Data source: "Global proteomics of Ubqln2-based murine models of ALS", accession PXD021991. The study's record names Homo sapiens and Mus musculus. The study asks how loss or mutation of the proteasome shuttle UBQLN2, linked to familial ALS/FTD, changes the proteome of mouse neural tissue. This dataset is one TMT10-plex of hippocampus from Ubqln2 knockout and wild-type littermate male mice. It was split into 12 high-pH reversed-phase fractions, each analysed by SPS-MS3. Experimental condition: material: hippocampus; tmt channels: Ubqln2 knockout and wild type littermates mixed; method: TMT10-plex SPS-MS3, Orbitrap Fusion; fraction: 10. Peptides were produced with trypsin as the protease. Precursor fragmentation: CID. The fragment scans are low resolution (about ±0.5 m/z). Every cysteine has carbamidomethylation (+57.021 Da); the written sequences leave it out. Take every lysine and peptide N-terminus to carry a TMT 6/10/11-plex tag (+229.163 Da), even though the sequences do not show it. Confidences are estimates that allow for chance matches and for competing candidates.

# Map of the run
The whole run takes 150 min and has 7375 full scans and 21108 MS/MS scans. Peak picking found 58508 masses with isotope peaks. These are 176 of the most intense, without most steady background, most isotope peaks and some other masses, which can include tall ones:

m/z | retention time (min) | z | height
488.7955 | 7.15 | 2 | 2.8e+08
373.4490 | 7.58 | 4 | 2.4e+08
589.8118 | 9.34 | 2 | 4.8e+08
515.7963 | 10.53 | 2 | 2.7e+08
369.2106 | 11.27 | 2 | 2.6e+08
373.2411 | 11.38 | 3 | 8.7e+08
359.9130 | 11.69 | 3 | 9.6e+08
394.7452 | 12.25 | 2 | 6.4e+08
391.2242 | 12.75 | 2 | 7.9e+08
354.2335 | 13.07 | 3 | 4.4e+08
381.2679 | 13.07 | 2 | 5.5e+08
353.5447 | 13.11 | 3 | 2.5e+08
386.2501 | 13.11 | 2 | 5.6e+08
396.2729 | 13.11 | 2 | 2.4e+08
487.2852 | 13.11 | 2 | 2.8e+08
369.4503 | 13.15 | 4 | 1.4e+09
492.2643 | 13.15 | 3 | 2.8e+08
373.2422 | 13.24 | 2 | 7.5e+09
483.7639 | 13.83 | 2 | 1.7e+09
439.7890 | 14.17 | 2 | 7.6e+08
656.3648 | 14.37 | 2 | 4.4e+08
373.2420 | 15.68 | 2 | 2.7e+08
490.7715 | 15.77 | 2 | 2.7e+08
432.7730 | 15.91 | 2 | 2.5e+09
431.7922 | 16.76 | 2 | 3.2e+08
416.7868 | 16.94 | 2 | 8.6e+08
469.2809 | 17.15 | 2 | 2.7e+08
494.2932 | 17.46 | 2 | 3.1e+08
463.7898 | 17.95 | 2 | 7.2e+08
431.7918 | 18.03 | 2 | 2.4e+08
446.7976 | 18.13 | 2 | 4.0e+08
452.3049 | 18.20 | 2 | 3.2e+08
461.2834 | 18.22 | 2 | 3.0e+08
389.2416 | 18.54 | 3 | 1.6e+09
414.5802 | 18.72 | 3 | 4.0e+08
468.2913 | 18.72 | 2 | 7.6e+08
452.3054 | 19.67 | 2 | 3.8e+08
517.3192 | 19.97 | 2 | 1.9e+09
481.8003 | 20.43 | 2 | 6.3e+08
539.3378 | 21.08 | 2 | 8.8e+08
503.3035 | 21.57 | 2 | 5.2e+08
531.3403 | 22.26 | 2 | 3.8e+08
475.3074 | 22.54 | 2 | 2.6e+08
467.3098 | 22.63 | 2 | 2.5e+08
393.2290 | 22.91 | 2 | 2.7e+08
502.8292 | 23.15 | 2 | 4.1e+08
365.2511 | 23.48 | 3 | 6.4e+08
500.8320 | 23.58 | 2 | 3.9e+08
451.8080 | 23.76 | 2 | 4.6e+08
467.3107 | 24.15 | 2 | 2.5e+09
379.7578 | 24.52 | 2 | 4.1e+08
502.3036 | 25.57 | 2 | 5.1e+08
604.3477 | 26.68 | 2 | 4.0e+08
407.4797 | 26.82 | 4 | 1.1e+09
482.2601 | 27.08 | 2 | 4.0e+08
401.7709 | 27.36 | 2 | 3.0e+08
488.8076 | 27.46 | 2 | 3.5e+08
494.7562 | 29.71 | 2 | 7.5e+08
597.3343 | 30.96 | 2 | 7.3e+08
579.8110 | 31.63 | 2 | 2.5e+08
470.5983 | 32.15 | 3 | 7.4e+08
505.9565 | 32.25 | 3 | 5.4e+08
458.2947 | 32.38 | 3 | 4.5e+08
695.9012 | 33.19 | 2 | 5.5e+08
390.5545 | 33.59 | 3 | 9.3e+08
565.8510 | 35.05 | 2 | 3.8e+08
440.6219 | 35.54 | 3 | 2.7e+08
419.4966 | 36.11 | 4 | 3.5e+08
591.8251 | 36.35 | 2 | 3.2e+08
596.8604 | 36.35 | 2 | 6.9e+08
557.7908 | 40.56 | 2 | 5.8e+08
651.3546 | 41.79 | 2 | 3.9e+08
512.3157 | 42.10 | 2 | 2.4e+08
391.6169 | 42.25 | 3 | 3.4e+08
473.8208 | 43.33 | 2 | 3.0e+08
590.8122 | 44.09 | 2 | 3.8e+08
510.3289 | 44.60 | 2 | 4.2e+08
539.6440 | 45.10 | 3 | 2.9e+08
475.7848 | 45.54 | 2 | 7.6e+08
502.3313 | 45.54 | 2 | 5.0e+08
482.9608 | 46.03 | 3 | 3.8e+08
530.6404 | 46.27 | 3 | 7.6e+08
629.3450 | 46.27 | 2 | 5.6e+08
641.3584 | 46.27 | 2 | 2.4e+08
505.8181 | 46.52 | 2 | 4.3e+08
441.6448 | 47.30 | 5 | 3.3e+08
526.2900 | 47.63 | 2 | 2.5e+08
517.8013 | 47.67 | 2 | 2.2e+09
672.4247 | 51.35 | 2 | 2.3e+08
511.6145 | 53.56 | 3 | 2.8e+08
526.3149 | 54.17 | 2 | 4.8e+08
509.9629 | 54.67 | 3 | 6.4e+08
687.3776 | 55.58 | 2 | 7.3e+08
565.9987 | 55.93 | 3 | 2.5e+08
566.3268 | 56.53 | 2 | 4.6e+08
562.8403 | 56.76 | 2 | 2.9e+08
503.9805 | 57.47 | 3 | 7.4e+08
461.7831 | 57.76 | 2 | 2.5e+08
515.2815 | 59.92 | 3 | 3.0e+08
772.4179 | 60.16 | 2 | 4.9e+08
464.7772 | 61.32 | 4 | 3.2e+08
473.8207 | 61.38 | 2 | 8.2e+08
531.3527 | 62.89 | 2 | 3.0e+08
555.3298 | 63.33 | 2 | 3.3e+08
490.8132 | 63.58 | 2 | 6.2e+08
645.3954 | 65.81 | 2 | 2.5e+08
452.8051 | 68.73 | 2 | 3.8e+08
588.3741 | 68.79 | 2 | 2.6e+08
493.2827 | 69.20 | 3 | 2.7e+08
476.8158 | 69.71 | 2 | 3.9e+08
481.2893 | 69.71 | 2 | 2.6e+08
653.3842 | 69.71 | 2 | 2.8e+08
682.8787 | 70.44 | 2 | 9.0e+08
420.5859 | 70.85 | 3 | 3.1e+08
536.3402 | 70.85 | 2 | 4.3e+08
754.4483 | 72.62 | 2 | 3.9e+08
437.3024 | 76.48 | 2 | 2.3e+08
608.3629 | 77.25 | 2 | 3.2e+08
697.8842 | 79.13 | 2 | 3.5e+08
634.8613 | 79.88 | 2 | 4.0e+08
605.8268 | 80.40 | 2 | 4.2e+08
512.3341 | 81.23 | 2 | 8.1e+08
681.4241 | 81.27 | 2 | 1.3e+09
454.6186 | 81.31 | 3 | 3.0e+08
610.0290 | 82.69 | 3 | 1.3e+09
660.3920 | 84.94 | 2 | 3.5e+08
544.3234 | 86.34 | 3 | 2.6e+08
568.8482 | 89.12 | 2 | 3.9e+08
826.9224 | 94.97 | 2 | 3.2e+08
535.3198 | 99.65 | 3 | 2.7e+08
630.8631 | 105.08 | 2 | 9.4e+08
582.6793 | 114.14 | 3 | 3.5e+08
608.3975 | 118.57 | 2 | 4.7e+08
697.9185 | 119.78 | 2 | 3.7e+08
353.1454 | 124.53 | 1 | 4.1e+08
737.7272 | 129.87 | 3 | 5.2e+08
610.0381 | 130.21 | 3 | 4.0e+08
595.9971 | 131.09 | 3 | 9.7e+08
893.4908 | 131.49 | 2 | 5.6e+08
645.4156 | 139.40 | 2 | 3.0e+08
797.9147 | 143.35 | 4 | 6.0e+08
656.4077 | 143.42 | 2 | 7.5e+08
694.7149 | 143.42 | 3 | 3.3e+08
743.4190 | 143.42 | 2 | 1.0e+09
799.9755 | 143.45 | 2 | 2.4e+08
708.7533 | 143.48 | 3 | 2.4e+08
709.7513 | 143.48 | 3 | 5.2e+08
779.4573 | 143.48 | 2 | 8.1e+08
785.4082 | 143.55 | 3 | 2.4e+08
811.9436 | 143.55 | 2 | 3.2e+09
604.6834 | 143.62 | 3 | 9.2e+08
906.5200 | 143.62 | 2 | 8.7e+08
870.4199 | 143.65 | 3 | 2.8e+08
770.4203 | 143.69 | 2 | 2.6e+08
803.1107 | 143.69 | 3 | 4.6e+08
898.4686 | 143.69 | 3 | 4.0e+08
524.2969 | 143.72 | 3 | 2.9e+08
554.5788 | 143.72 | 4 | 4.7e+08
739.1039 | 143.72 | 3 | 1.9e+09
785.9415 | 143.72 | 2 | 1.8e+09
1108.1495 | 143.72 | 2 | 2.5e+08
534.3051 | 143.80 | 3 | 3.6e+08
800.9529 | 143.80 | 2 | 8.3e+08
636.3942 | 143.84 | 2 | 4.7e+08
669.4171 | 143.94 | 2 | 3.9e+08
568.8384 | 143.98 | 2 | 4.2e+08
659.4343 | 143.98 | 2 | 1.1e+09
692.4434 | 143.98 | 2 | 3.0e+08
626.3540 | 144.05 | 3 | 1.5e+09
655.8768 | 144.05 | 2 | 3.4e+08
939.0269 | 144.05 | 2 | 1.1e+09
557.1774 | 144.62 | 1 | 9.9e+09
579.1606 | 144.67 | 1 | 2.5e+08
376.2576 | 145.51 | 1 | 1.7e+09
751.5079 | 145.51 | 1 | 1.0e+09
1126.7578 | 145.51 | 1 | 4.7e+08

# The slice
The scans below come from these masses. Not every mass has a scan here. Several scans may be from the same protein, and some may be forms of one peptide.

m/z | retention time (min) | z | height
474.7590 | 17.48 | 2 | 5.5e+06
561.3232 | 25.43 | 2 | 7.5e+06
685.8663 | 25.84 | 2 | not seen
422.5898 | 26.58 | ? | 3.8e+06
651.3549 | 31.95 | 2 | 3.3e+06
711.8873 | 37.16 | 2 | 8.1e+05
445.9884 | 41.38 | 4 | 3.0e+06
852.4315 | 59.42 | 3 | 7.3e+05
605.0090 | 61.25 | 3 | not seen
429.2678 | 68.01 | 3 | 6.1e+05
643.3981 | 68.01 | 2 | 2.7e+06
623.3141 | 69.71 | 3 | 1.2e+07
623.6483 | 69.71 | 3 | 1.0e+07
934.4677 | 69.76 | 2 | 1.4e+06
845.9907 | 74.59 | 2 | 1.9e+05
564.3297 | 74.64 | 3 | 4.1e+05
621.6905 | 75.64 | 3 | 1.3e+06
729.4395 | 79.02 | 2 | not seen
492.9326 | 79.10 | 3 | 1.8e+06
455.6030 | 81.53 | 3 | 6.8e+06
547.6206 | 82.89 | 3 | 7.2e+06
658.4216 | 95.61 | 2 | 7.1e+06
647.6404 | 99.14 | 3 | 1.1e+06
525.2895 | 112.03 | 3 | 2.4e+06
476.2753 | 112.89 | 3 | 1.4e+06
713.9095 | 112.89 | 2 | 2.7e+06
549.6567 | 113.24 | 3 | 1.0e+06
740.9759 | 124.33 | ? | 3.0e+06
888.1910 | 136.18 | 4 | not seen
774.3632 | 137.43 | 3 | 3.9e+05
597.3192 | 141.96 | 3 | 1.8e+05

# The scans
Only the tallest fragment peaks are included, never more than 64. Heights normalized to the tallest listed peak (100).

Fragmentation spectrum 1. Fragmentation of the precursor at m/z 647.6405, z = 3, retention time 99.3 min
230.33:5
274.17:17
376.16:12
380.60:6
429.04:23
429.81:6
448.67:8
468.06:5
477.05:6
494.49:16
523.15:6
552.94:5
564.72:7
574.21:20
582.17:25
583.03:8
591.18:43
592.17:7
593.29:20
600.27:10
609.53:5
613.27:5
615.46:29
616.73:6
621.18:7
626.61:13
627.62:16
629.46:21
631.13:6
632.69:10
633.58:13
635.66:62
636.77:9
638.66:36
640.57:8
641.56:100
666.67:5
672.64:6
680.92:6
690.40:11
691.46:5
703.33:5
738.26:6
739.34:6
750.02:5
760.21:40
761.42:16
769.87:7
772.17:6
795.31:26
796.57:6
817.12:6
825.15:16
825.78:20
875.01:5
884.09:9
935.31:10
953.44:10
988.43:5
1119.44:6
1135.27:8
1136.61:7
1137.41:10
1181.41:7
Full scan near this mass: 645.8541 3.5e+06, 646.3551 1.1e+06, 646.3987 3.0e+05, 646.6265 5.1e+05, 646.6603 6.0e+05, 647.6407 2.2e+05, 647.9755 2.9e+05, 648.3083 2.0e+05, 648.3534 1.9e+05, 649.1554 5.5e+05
ID: QELCPMGTGSDFDVR - confident
Source protein: SLIT and NTRK-like protein 4 (Slitrk4, Q810B8)
Ions assigned: 274.17 y2, 738.26 y6, 795.31 y7, 448.67 y8^2, 953.44 y9, 1181.41 y11, 591.18 y11^2, 600.27 b3, 760.21 b4, 988.43 b6, 523.15 b7^2, 574.21 b8^2, 703.33 b11^2, 884.09 b14^2, 564.72 b8-H2O^2, 593.29 b9-H2O^2, 582.17 y11-H2O^2 or b3-H2O, 825.78 b13-H2O^2 or b13-NH3^2, 641.56 precursor-H2O^3

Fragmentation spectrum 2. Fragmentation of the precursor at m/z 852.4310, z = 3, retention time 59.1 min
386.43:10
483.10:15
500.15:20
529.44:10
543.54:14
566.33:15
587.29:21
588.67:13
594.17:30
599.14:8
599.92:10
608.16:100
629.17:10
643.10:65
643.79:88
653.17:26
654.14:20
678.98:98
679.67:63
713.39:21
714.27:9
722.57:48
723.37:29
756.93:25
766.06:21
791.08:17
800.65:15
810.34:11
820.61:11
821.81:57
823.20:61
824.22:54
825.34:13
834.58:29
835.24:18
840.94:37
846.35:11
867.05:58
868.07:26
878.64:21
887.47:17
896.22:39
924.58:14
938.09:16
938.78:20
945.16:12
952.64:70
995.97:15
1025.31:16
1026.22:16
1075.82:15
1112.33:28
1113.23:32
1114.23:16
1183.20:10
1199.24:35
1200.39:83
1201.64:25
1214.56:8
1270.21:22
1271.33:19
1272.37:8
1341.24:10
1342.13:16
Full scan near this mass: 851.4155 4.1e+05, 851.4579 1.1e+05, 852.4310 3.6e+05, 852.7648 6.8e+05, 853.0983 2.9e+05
ID: KPSLNSEAASSSDGLSCGSSR - confident
Source protein: Inactive tyrosine-protein kinase PRAG1 (Prag1, Q571I4)
Ions assigned: 653.17 y6, 823.20 y8, 1025.31 y10, 1112.33 y11, 1199.24 y12, 587.29 b1, 1214.56 b7, 643.79 b8^2, 678.98 b9^2, 722.57 b10^2, 867.05 b13^2, 713.39 b10-H2O^2, 756.93 b11-H2O^2, 846.35 precursor-H2O^3

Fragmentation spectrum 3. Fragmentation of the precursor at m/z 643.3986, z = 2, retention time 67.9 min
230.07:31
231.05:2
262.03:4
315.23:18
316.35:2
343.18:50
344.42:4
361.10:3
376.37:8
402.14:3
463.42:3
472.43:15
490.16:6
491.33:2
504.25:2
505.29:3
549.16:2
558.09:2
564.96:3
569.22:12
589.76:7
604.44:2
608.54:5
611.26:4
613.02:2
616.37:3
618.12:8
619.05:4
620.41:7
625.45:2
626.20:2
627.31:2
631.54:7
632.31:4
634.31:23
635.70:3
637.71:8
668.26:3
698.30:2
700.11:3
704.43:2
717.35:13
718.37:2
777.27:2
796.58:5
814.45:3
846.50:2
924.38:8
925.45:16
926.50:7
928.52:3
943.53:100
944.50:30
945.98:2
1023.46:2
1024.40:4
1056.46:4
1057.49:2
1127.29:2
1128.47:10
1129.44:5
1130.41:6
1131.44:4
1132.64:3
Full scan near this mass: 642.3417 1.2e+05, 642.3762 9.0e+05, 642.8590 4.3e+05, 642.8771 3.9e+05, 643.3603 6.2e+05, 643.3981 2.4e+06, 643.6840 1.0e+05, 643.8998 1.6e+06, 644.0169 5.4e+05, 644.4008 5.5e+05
ID: LPEVQNK - fairly confident
Source protein: WD repeat and FYVE domain-containing protein 3 (Wdfy3, Q6VNB8) (or a close relative)
Ions assigned: 376.37 y1, 490.16 y2, 618.12 y3, 717.35 y4, 846.50 y5, 943.53 y6, 343.18 b1, 569.22 b3, 668.26 b4, 796.58 b5, 925.45 y6-H2O, 315.23 a1, 472.43 y6^2 or y2-H2O, 634.31 precursor-H2O^2, 491.33 y2 13C, 619.05 y3 13C, 718.37 y4 13C, 944.50 y6 13C

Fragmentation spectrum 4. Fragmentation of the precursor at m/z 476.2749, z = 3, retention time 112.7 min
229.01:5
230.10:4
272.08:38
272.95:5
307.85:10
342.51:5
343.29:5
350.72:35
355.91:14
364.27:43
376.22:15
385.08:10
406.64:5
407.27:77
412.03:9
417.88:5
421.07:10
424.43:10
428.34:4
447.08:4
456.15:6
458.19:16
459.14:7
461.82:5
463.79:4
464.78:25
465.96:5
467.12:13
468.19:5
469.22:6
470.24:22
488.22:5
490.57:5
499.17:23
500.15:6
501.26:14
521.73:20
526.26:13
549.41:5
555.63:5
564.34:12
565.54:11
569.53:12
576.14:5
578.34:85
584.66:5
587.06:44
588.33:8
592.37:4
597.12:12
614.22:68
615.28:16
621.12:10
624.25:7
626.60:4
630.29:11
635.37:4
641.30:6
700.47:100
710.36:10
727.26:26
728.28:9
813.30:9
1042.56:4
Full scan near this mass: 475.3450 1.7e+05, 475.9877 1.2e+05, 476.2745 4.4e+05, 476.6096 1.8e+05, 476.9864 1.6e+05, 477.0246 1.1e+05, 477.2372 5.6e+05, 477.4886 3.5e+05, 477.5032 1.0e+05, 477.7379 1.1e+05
ID: EEVLLDNIPR - confident
Source protein: WASH complex subunit 5 (Washc5, Q8C2E7)
Ions assigned: 272.08 y2, 385.08 y3, 499.17 y4, 614.22 y5, 307.85 y5^2, 727.26 y6, 364.27 y6^2, 421.07 y7^2, 488.22 b2, 700.47 b4, 350.72 b4^2, 813.30 b5, 407.27 b5^2, 464.78 b6^2, 1042.56 b7, 521.73 b7^2, 578.34 b8^2, 500.15 y4 13C, 615.28 y5 13C, 728.28 y6 13C

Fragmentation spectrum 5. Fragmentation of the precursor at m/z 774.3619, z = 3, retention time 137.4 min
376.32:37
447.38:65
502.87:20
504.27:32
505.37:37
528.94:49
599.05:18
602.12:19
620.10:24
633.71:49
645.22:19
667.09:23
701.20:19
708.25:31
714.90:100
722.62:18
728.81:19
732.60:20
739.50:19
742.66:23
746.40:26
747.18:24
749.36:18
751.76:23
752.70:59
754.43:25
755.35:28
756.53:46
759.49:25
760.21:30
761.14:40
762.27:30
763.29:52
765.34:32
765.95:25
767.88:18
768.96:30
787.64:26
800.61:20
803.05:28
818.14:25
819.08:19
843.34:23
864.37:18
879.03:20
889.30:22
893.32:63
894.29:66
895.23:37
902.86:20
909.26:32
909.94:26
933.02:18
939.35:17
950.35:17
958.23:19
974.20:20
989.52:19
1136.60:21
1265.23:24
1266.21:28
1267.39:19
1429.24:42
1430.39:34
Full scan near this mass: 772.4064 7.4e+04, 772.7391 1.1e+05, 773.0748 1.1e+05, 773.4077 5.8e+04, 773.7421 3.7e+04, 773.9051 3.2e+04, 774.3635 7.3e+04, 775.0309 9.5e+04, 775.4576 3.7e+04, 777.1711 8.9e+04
ID: CSMSYMFEYPEYQK - confident
Source protein: GPI inositol-deacylase (Pgap1, Q3UUQ7)
Ions assigned: 376.32 y1, 504.27 y2, 893.32 y5, 447.38 y5^2, 528.94 y6^2, 732.60 y9^2, 989.52 b6, 1136.60 b7, 633.71 b8^2, 714.90 b9^2, 763.29 b10^2, 909.26 b12^2, 754.43 b10-H2O^2

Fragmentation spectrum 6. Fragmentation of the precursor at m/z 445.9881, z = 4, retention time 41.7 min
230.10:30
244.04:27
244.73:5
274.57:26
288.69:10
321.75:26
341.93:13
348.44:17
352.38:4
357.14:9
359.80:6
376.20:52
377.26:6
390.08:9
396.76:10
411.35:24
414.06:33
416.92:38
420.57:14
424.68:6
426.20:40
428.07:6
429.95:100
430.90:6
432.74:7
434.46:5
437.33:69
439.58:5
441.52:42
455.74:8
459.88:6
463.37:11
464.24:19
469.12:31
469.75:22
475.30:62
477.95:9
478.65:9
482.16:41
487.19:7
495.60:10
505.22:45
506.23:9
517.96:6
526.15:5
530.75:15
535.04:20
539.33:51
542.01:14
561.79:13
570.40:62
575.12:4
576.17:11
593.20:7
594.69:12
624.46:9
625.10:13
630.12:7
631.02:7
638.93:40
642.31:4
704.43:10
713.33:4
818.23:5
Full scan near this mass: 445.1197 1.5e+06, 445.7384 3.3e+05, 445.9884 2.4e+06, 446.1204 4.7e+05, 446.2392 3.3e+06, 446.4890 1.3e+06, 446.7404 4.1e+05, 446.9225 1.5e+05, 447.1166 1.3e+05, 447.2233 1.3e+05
ID: CWQNHLAHEK - confident
Source protein: WD repeat and FYVE domain-containing protein 3 (Wdfy3, Q6VNB8)
Ions assigned: 376.20 y1, 505.22 y2, 642.31 y3, 713.33 y4, 414.06 y5^2, 482.16 y6^2, 539.33 y7^2, 390.08 b1, 576.17 b2, 704.43 b3, 818.23 b4, 478.65 b5^2, 535.04 b6^2, 570.40 b7^2, 638.93 b8^2, 624.46 y3-H2O, 441.52 precursor-H2O^4, 377.26 y1 13C, 506.23 y2 13C

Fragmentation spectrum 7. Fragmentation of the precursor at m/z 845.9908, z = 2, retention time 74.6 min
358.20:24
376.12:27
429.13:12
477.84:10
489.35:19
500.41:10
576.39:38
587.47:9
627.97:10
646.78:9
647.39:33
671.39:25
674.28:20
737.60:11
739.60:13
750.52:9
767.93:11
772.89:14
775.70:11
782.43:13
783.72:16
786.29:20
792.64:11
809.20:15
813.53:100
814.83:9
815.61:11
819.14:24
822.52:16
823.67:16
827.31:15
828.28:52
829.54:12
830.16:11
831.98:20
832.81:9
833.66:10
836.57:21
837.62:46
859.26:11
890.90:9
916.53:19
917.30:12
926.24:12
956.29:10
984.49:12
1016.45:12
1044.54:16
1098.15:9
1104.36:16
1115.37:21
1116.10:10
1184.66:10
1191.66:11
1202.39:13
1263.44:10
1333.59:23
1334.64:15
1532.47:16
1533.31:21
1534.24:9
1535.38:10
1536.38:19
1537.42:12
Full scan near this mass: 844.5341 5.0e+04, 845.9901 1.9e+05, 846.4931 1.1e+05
ID: QAASSLQ(+0.98)QASLK - fairly confident
Source protein: Stress-70 protein, mitochondrial (Hspa9, P38647)
Ions assigned: 376.12 y1, 489.35 y2, 576.39 y3, 647.39 y4, 775.70 y5, 1191.66 y9, 1333.59 y11, 358.20 b1, 429.13 b2, 500.41 b3, 674.28 b5, 916.53 b7, 1044.54 b8, 1115.37 b9, 1184.66 b10-H2O, 587.47 b4 or y9-H2O^2, 1334.64 y11 13C

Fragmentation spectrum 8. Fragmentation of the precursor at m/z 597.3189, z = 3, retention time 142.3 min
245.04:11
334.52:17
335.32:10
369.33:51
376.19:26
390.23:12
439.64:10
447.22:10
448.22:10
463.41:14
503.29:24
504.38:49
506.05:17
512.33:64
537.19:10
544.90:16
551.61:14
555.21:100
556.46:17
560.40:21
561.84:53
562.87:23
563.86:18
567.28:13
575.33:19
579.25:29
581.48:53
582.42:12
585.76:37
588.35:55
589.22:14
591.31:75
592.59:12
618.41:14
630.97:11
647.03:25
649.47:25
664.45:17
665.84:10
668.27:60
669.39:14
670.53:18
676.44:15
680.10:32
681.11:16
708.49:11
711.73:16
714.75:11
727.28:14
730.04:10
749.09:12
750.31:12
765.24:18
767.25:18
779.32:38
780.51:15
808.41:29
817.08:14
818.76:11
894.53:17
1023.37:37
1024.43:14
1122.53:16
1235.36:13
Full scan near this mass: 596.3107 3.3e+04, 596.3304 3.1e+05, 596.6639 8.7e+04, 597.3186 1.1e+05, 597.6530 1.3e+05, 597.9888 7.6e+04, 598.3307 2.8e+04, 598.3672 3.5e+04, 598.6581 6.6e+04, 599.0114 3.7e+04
ID: SSYLVDEVLWGHR - confident
Source protein: G protein-activated inward rectifier potassium channel 3 (Kcnj9, P48543)
Ions assigned: 555.21 y4, 668.27 y5, 767.25 y6, 506.05 y8^2, 567.28 b3, 779.32 b5, 1023.37 b7, 512.33 b7^2, 1122.53 b8, 561.84 b8^2, 618.41 b9^2, 808.41 b12^2, 537.19 y4-H2O, 503.29 b7-H2O^2, 376.19 a2, 591.31 precursor-H2O^3, 669.39 y5 13C, 780.51 b5 13C, 1024.43 b7 13C

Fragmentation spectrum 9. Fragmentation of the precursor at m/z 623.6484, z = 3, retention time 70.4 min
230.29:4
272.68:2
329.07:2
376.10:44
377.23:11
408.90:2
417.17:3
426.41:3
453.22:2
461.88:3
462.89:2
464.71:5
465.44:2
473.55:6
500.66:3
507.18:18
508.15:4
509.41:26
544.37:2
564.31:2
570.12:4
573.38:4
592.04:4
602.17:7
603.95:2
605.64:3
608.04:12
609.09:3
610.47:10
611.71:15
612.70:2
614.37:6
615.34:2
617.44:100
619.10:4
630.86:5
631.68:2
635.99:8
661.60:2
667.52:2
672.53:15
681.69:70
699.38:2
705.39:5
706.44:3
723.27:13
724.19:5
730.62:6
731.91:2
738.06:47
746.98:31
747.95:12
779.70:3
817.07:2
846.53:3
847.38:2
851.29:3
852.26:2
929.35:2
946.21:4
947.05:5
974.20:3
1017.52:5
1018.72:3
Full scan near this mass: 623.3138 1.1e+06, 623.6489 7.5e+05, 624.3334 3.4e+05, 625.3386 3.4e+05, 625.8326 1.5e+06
ID: GEWQSEAQDTMK picked at isotope +1 - confident
Source protein: Gamma-aminobutyric acid type B receptor subunit 1 (Gabbr1, Q9WV18)
Ions assigned: 376.10 y1, 507.18 y2, 608.04 y3, 723.27 y4, 851.29 y5, 602.17 b3, 509.41 b7^2, 630.86 b9^2, 681.69 b10^2, 746.98 b11^2, 738.06 b11-H2O^2, 617.44 precursor-H2O^3, 377.23 y1 13C, 508.15 y2 13C, 609.09 y3 13C, 724.19 y4 13C, 852.26 y5 13C

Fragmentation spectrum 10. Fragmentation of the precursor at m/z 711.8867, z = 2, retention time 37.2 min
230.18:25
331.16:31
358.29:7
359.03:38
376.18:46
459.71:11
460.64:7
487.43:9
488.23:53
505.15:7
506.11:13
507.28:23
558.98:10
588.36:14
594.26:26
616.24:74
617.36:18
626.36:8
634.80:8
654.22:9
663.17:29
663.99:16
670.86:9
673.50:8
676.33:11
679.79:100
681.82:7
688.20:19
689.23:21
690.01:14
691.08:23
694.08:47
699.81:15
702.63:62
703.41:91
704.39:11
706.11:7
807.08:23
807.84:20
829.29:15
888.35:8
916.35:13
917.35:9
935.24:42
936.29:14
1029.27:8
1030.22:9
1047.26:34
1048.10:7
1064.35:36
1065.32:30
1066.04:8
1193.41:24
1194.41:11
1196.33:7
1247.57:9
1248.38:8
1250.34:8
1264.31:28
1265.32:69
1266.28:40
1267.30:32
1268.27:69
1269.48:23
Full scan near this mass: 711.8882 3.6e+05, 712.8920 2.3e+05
ID: EEQVNSMK - confident
Source protein: Kinectin (Ktn1, Q61595)
Ions assigned: 376.18 y1, 507.28 y2, 594.26 y3, 807.08 y5, 935.24 y6, 1064.35 y7, 359.03 b1, 488.23 b2, 616.24 b3, 829.29 b5, 916.35 b6, 1047.26 b7, 1029.27 b7-H2O, 1030.22 b7-NH3, 331.16 a1, 588.36 a3, 888.35 a6, 702.63 precursor-H2O^2, 617.36 b3 13C, 917.35 b6 13C, 936.29 y6 13C, 1048.10 b7 13C, 1065.32 y7 13C

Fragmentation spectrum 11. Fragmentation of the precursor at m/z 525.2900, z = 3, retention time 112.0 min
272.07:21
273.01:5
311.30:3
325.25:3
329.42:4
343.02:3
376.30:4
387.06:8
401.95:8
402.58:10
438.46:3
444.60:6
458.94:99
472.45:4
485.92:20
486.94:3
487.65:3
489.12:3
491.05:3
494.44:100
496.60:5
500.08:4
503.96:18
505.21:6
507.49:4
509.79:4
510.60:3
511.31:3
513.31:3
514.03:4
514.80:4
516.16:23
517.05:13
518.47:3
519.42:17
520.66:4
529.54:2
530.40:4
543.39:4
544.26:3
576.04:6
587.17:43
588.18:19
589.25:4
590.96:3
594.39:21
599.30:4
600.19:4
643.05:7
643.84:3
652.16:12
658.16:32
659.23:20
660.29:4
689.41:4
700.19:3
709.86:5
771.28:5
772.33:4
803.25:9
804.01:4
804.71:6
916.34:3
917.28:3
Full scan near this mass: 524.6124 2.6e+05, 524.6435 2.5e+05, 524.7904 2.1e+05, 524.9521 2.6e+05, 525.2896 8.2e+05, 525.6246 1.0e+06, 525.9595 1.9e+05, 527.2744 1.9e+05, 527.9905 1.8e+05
ID: FAQLNLAAEDPR - confident
Source protein: Contactin-2 (Cntn2, Q61330)
Ions assigned: 272.07 y2, 387.06 y3, 516.16 y4, 587.17 y5, 658.16 y6, 771.28 y7, 599.30 y11^2, 689.41 b4, 803.25 b5, 916.34 b6, 458.94 b6^2, 494.44 b7^2, 594.39 b9^2, 652.16 b10^2, 519.42 precursor-H2O^3, 588.18 y5 13C

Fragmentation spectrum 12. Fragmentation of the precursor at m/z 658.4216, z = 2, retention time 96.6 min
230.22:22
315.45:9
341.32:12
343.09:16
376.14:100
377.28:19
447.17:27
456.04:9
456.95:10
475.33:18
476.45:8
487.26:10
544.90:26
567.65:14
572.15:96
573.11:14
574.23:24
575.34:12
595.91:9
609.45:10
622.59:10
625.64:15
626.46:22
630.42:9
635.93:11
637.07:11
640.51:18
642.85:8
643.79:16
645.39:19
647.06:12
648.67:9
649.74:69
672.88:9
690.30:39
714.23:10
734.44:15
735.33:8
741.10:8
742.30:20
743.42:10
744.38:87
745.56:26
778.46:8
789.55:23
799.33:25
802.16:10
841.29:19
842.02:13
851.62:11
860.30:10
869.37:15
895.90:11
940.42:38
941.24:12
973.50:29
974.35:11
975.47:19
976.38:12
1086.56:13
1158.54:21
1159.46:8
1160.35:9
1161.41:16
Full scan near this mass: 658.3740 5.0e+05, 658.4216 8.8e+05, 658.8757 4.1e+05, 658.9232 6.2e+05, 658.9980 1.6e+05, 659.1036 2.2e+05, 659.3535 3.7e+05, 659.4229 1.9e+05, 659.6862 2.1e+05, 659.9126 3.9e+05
ID: LNDGIVVK - fairly confident
Source protein: SLIT and NTRK-like protein 4 (Slitrk4, Q810B8)
Ions assigned: 376.14 y1, 475.33 y2, 574.23 y3, 744.38 y5, 973.50 y7, 487.26 y7^2, 343.09 b1, 572.15 b3, 742.30 b5, 841.29 b6, 940.42 b7, 377.28 y1 13C, 573.11 b3 13C, 575.34 y3 13C, 743.42 b5 13C, 745.56 y5 13C, 941.24 b7 13C, 974.35 y7 13C

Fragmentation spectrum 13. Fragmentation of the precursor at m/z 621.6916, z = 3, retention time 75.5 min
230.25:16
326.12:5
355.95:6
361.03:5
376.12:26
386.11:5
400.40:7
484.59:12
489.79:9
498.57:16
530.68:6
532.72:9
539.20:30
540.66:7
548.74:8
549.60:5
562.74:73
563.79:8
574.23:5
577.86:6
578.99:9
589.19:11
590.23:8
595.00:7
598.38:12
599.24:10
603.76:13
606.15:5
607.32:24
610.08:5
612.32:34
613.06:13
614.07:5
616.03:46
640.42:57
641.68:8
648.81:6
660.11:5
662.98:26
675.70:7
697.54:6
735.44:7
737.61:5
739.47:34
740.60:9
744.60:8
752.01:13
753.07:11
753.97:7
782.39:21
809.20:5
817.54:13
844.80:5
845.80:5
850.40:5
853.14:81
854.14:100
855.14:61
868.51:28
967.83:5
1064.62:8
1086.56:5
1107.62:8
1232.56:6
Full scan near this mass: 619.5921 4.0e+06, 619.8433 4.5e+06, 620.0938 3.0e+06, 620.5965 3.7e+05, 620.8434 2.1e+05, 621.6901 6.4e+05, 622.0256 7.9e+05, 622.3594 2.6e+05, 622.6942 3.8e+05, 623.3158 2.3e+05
ID: MNRPAPVEVTYK - confident
Source protein: Protein tyrosine phosphatase type IVA 1 (Ptp4a1, Q63739)
Ions assigned: 640.42 y3, 739.47 y4, 868.51 y5, 484.59 y6^2, 1064.62 y7, 532.72 y7^2, 752.01 y11^2, 400.40 b5^2, 498.57 b7^2, 562.74 b8^2, 612.32 b9^2, 662.98 b10^2, 744.60 b11^2, 850.40 y5-H2O, 782.39 b5-NH3, 1107.62 b8-NH3, 735.44 b11-H2O^2, 616.03 precursor-H2O^3, 740.60 y4 13C

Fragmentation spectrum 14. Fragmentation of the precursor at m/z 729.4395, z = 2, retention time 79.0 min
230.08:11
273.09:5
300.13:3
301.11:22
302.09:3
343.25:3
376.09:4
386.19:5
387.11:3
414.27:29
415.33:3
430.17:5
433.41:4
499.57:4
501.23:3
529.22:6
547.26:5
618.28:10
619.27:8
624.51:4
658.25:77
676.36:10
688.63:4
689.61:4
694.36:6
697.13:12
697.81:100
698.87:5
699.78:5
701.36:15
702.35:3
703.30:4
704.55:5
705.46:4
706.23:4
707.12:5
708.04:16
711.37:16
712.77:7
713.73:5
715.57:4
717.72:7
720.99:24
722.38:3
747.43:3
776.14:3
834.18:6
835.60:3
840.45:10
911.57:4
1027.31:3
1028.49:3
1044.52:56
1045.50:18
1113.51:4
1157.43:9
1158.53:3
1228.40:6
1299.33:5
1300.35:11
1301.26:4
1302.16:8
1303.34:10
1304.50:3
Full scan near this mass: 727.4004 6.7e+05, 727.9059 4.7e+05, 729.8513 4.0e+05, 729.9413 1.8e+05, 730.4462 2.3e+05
ID: ALPLSEANGK - confident
Source protein: Interleukin-6 receptor subunit beta (Il6st, Q00560)
Ions assigned: 376.09 y1, 547.26 y3, 618.28 y4, 747.43 y5, 1044.52 y8, 1157.43 y9, 301.11 b1, 414.27 b2, 711.37 b5, 840.45 b6, 911.57 b7, 529.22 y3-H2O, 273.09 a1, 386.19 a2, 415.33 b2 13C, 1045.50 y8 13C, 1158.53 y9 13C

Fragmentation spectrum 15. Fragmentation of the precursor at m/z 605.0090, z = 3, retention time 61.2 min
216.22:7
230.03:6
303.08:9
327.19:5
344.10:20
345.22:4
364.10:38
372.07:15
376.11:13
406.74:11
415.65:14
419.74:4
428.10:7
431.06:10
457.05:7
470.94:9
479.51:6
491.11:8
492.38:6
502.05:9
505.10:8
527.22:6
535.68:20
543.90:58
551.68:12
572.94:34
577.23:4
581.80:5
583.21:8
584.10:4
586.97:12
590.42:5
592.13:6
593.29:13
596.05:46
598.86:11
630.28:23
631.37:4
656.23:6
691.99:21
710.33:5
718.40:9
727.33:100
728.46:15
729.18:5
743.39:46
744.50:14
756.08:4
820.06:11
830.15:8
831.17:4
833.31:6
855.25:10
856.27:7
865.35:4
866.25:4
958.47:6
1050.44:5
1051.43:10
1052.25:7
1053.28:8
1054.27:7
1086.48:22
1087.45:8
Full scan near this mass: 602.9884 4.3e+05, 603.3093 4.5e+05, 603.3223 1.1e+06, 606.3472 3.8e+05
ID: SSLIISQQPQAQQR - confident
Source protein: Sorbin and SH3 domain containing 1 (Sorbs1, A0A668KL65)
Ions assigned: 303.08 y2, 431.06 y3, 216.22 y3^2, 502.05 y4, 727.33 y6, 364.10 y6^2, 855.25 y7, 428.10 y7^2, 492.38 y8^2, 535.68 y9^2, 743.39 b5, 958.47 b7, 1086.48 b8, 543.90 b8^2, 656.23 b10^2, 691.99 b11^2, 756.08 b12^2, 820.06 b13^2, 710.33 y6-NH3, 470.94 b7-H2O^2, 376.11 a2, 630.28 y5 or b4, 598.86 precursor-H2O^3, 728.46 y6 13C, 744.50 b5 13C, 1087.45 b8 13C

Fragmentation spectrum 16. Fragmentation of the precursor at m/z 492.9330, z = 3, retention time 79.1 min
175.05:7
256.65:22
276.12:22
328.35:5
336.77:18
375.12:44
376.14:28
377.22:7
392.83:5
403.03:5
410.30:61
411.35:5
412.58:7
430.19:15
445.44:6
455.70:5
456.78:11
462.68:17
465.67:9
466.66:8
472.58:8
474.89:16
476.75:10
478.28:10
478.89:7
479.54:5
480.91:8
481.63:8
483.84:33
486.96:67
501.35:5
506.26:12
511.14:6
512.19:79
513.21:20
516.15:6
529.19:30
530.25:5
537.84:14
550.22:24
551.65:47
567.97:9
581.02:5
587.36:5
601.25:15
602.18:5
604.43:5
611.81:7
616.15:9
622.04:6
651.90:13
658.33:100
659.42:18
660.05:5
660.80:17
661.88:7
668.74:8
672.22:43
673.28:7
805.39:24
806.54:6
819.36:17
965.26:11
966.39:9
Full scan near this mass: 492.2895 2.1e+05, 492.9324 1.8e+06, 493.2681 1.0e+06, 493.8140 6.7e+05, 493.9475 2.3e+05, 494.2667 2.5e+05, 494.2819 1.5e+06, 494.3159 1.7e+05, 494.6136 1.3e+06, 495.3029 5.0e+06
ID: ISVEFCHVTR - confident
Source protein: Vacuolar protein sorting-associated protein 53 homolog (Vps53, Q8CCB4)
Ions assigned: 175.05 y1, 276.12 y2, 375.12 y3, 512.19 y4, 256.65 y4^2, 672.22 y5, 336.77 y5^2, 819.36 y6, 410.30 y6^2, 474.89 y7^2, 567.97 y9^2, 430.19 b2, 529.19 b3, 658.33 b4, 805.39 b5, 551.65 b7^2, 601.25 b8^2, 651.90 b9^2, 465.67 y7-H2O^2, 501.35 a3, 486.96 precursor-H2O^3, 513.21 y4 13C, 530.25 b3 13C, 659.42 b4 13C, 673.28 y5 13C, 806.54 b5 13C

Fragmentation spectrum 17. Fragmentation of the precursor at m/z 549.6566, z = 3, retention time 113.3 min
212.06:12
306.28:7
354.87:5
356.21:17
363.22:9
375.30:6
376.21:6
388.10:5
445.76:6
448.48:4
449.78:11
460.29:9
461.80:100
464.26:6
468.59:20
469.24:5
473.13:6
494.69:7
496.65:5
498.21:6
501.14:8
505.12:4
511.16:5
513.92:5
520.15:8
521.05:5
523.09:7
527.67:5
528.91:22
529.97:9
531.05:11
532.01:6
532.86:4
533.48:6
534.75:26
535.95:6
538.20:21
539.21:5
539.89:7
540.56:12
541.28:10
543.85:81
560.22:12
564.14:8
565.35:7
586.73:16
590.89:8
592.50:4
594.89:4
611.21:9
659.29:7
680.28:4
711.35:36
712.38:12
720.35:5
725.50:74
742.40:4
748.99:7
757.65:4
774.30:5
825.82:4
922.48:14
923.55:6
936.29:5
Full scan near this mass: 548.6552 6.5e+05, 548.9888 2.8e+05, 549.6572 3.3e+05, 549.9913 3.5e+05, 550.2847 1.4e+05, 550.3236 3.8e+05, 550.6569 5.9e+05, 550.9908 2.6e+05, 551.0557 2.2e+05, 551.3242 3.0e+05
ID: GPNLNPNPLINVR - confident
Source protein: Membralin (Tmem259, Q8CIV2)
Ions assigned: 388.10 y3, 501.14 y4, 711.35 y6, 922.48 y8, 461.80 y8^2, 498.21 b3, 611.21 b4, 725.50 b5, 363.22 b5^2, 936.29 b7, 468.59 b7^2, 356.21 y6^2 or a2, 543.85 precursor-H2O^3, 712.38 y6 13C, 923.55 y8 13C

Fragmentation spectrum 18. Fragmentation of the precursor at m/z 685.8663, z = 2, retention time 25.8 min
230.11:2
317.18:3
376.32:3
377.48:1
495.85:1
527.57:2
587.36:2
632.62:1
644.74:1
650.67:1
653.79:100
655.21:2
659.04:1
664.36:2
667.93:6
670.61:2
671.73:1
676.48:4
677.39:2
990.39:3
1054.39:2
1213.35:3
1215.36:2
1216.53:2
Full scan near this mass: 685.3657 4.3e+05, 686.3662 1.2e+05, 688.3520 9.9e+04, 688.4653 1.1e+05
ID: unknown

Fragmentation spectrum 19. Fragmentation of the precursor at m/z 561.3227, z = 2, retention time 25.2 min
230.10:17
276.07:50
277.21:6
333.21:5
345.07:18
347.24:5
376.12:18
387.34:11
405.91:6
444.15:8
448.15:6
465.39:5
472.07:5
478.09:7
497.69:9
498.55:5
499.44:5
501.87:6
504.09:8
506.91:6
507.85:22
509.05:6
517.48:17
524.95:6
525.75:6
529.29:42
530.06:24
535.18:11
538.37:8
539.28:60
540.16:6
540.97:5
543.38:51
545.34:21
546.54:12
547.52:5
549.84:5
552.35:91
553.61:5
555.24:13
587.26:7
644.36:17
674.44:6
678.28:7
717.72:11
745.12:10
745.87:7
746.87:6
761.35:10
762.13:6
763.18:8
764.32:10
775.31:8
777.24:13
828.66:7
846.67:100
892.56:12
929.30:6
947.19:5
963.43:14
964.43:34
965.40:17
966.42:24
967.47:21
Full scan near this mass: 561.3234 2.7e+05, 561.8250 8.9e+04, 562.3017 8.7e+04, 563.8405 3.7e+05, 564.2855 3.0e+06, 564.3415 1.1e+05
ID: DVTVTTTR - confident
Source protein: Nucleosome assembly protein 1-like 3 (Nap1l3, Q794H2)
Ions assigned: 276.07 y2, 478.09 y4, 678.28 y6, 777.24 y7, 345.07 b1, 444.15 b2, 545.34 b3, 644.36 b4, 846.67 b6, 552.35 precursor-H2O^2

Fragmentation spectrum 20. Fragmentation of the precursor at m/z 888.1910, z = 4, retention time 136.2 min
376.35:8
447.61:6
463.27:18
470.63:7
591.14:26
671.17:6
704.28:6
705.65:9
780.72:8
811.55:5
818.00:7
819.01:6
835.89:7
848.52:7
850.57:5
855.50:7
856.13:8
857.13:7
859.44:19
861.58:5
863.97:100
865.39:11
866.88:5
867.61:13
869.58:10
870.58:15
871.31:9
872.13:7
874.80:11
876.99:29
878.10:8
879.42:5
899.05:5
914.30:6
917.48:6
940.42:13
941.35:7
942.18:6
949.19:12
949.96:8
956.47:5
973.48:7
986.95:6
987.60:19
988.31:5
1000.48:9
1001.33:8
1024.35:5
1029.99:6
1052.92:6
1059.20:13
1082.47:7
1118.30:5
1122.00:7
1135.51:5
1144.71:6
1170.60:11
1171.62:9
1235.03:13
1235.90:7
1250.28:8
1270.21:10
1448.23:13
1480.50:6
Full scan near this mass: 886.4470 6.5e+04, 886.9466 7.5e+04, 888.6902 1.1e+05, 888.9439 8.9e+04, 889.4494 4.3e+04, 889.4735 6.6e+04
ID: GHTQTWPDTSSPEVMQTQVES(+79.97)PLLQSK - fairly confident
Source protein: Serine/arginine repetitive matrix protein 2 (Srrm2, Q8BTI8)
Ions assigned: 376.35 y1, 463.27 y2, 591.14 y3, 704.28 y4, 949.19 y14^2, 940.42 b6, 876.99 b14^2, 1170.60 b19^2, 1235.03 b20^2, 850.57 y13-H3PO4^2, 1135.51 b8-NH3, 863.97 precursor-H3PO4^4, 941.35 b6 13C

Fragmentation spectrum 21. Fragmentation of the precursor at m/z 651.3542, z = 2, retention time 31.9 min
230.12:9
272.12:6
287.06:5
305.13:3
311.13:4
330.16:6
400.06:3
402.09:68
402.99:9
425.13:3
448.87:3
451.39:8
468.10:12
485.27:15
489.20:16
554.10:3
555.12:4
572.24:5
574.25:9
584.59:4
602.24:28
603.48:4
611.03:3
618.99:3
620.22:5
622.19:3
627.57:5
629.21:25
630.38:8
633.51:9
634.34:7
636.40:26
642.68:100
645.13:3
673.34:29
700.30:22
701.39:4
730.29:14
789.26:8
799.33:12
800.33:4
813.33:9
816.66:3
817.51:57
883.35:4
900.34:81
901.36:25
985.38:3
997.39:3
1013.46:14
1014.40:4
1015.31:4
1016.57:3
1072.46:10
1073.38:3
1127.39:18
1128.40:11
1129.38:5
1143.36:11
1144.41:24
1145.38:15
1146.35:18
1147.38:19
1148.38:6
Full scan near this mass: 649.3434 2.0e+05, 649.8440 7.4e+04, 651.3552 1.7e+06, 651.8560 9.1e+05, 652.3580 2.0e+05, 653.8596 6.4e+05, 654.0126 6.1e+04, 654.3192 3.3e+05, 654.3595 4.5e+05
ID: GDSLAGSPVNR - confident
Source protein: Metal transporter (Cnnm1, A0A286YDL2)
Ions assigned: 485.27 y4, 572.24 y5, 629.21 y6, 700.30 y7, 813.33 y8, 900.34 y9, 287.06 b1, 402.09 b2, 489.20 b3, 602.24 b4, 673.34 b5, 730.29 b6, 817.51 b7, 1013.46 b9, 1127.39 b10, 272.12 y2-NH3, 468.10 y4-NH3, 555.12 y5-NH3, 883.35 y9-NH3, 997.39 y10-H2O, 799.33 b7-H2O, 574.25 a4, 642.68 precursor-H2O^2, 402.99 b2 13C, 630.38 y6 13C, 701.39 y7 13C, 901.36 y9 13C, 1014.40 b9 13C, 1128.40 b10 13C

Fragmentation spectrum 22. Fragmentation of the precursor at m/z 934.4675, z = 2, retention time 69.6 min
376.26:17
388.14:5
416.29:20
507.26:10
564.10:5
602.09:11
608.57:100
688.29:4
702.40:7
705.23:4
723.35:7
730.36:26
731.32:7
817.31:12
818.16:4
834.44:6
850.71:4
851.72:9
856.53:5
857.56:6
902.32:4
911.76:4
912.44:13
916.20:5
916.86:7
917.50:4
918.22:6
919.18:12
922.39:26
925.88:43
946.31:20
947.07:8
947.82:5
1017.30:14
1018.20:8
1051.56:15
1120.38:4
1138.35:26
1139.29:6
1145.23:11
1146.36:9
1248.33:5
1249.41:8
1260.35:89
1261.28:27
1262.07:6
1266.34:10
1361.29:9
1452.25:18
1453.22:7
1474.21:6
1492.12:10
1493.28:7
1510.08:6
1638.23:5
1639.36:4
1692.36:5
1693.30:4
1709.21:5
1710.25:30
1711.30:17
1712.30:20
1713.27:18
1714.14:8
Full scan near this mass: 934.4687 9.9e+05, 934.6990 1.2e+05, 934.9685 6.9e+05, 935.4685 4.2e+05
ID: GEWQSEAQDTMK - confident
Source protein: Gamma-aminobutyric acid type B receptor subunit 1 (Gabbr1, Q9WV18)
Ions assigned: 376.26 y1, 507.26 y2, 608.57 y3, 723.35 y4, 922.39 y6, 1051.56 y7, 1138.35 y8, 1266.34 y9, 416.29 b2, 602.09 b3, 730.36 b4, 817.31 b5, 946.31 b6, 1017.30 b7, 1145.23 b8, 1260.35 b9, 1361.29 b10, 705.23 y4-H2O, 834.44 y5-NH3, 1120.38 y8-H2O, 1249.41 y9-NH3, 388.14 a2, 702.40 a4, 731.32 b4 13C, 818.16 b5 13C, 1018.20 b7 13C, 1139.29 y8 13C, 1146.36 b8 13C, 1261.28 b9 13C

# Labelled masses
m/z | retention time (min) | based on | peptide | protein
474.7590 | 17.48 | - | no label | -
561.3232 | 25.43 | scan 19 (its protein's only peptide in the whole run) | DVTVTTTR | Nap1l3 (rests on one peptide)
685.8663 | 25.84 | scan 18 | no label | -
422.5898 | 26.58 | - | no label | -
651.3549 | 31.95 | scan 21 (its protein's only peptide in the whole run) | GDSLAGSPVNR | Cnnm1 (rests on one peptide)
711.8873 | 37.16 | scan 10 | EEQVNSMK | Ktn1
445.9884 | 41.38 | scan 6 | CWQNHLAHEK | Wdfy3
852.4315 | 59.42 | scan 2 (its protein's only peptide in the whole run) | KPSLNSEAASSSDGLSCGSSR | Prag1 (rests on one peptide)
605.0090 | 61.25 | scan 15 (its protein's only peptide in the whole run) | SSLIISQQPQAQQR | Sorbs1 (rests on one peptide)
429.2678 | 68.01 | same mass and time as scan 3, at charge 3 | LPEVQNK | Wdfy3 (or a close relative)
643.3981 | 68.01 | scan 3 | LPEVQNK | Wdfy3 (or a close relative)
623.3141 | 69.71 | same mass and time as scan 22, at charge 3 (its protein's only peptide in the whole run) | GEWQSEAQDTMK | Gabbr1 (rests on one peptide)
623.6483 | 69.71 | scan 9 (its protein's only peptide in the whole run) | GEWQSEAQDTMK picked at isotope +1 | Gabbr1 (rests on one peptide)
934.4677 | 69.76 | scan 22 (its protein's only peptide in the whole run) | GEWQSEAQDTMK | Gabbr1 (rests on one peptide)
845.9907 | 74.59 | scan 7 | QAASSLQ(+0.98)QASLK | Hspa9
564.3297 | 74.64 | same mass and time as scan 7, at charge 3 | QAASSLQ(+0.98)QASLK | Hspa9
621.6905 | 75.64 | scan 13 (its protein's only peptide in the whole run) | MNRPAPVEVTYK | Ptp4a1 (rests on one peptide)
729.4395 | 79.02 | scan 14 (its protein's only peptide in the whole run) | ALPLSEANGK | Il6st (rests on one peptide)
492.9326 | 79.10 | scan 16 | ISVEFCHVTR | Vps53
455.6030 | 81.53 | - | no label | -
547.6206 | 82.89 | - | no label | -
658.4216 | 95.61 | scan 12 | LNDGIVVK | Slitrk4
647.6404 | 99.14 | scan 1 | QELCPMGTGSDFDVR | Slitrk4
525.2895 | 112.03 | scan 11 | FAQLNLAAEDPR | Cntn2
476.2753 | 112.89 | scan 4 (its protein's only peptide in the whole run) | EEVLLDNIPR | Washc5 (rests on one peptide)
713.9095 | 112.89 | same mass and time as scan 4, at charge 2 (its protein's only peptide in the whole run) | EEVLLDNIPR | Washc5 (rests on one peptide)
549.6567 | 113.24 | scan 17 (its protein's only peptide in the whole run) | GPNLNPNPLINVR | Tmem259 (rests on one peptide)
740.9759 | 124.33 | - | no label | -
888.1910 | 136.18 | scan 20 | GHTQTWPDTSSPEVMQTQVES(+79.97)PLLQSK | Srrm2
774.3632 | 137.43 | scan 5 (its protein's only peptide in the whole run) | CSMSYMFEYPEYQK | Pgap1 (rests on one peptide)
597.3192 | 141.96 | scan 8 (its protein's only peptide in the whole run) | SSYLVDEVLWGHR | Kcnj9 (rests on one peptide)

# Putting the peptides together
- Scans 1 and 12: 2 peptides of SLIT and NTRK-like protein 4 (Slitrk4, Q810B8). These scans cover residues 259-273 and 549-556 of its 837 residues.
- Scans 3 and 6: 2 peptides of WD repeat and FYVE domain-containing protein 3 (Wdfy3, Q6VNB8). These scans cover residues 437-443 and 2246-2255 of its 3508 residues. 1 of the peptides could also come from a close relative.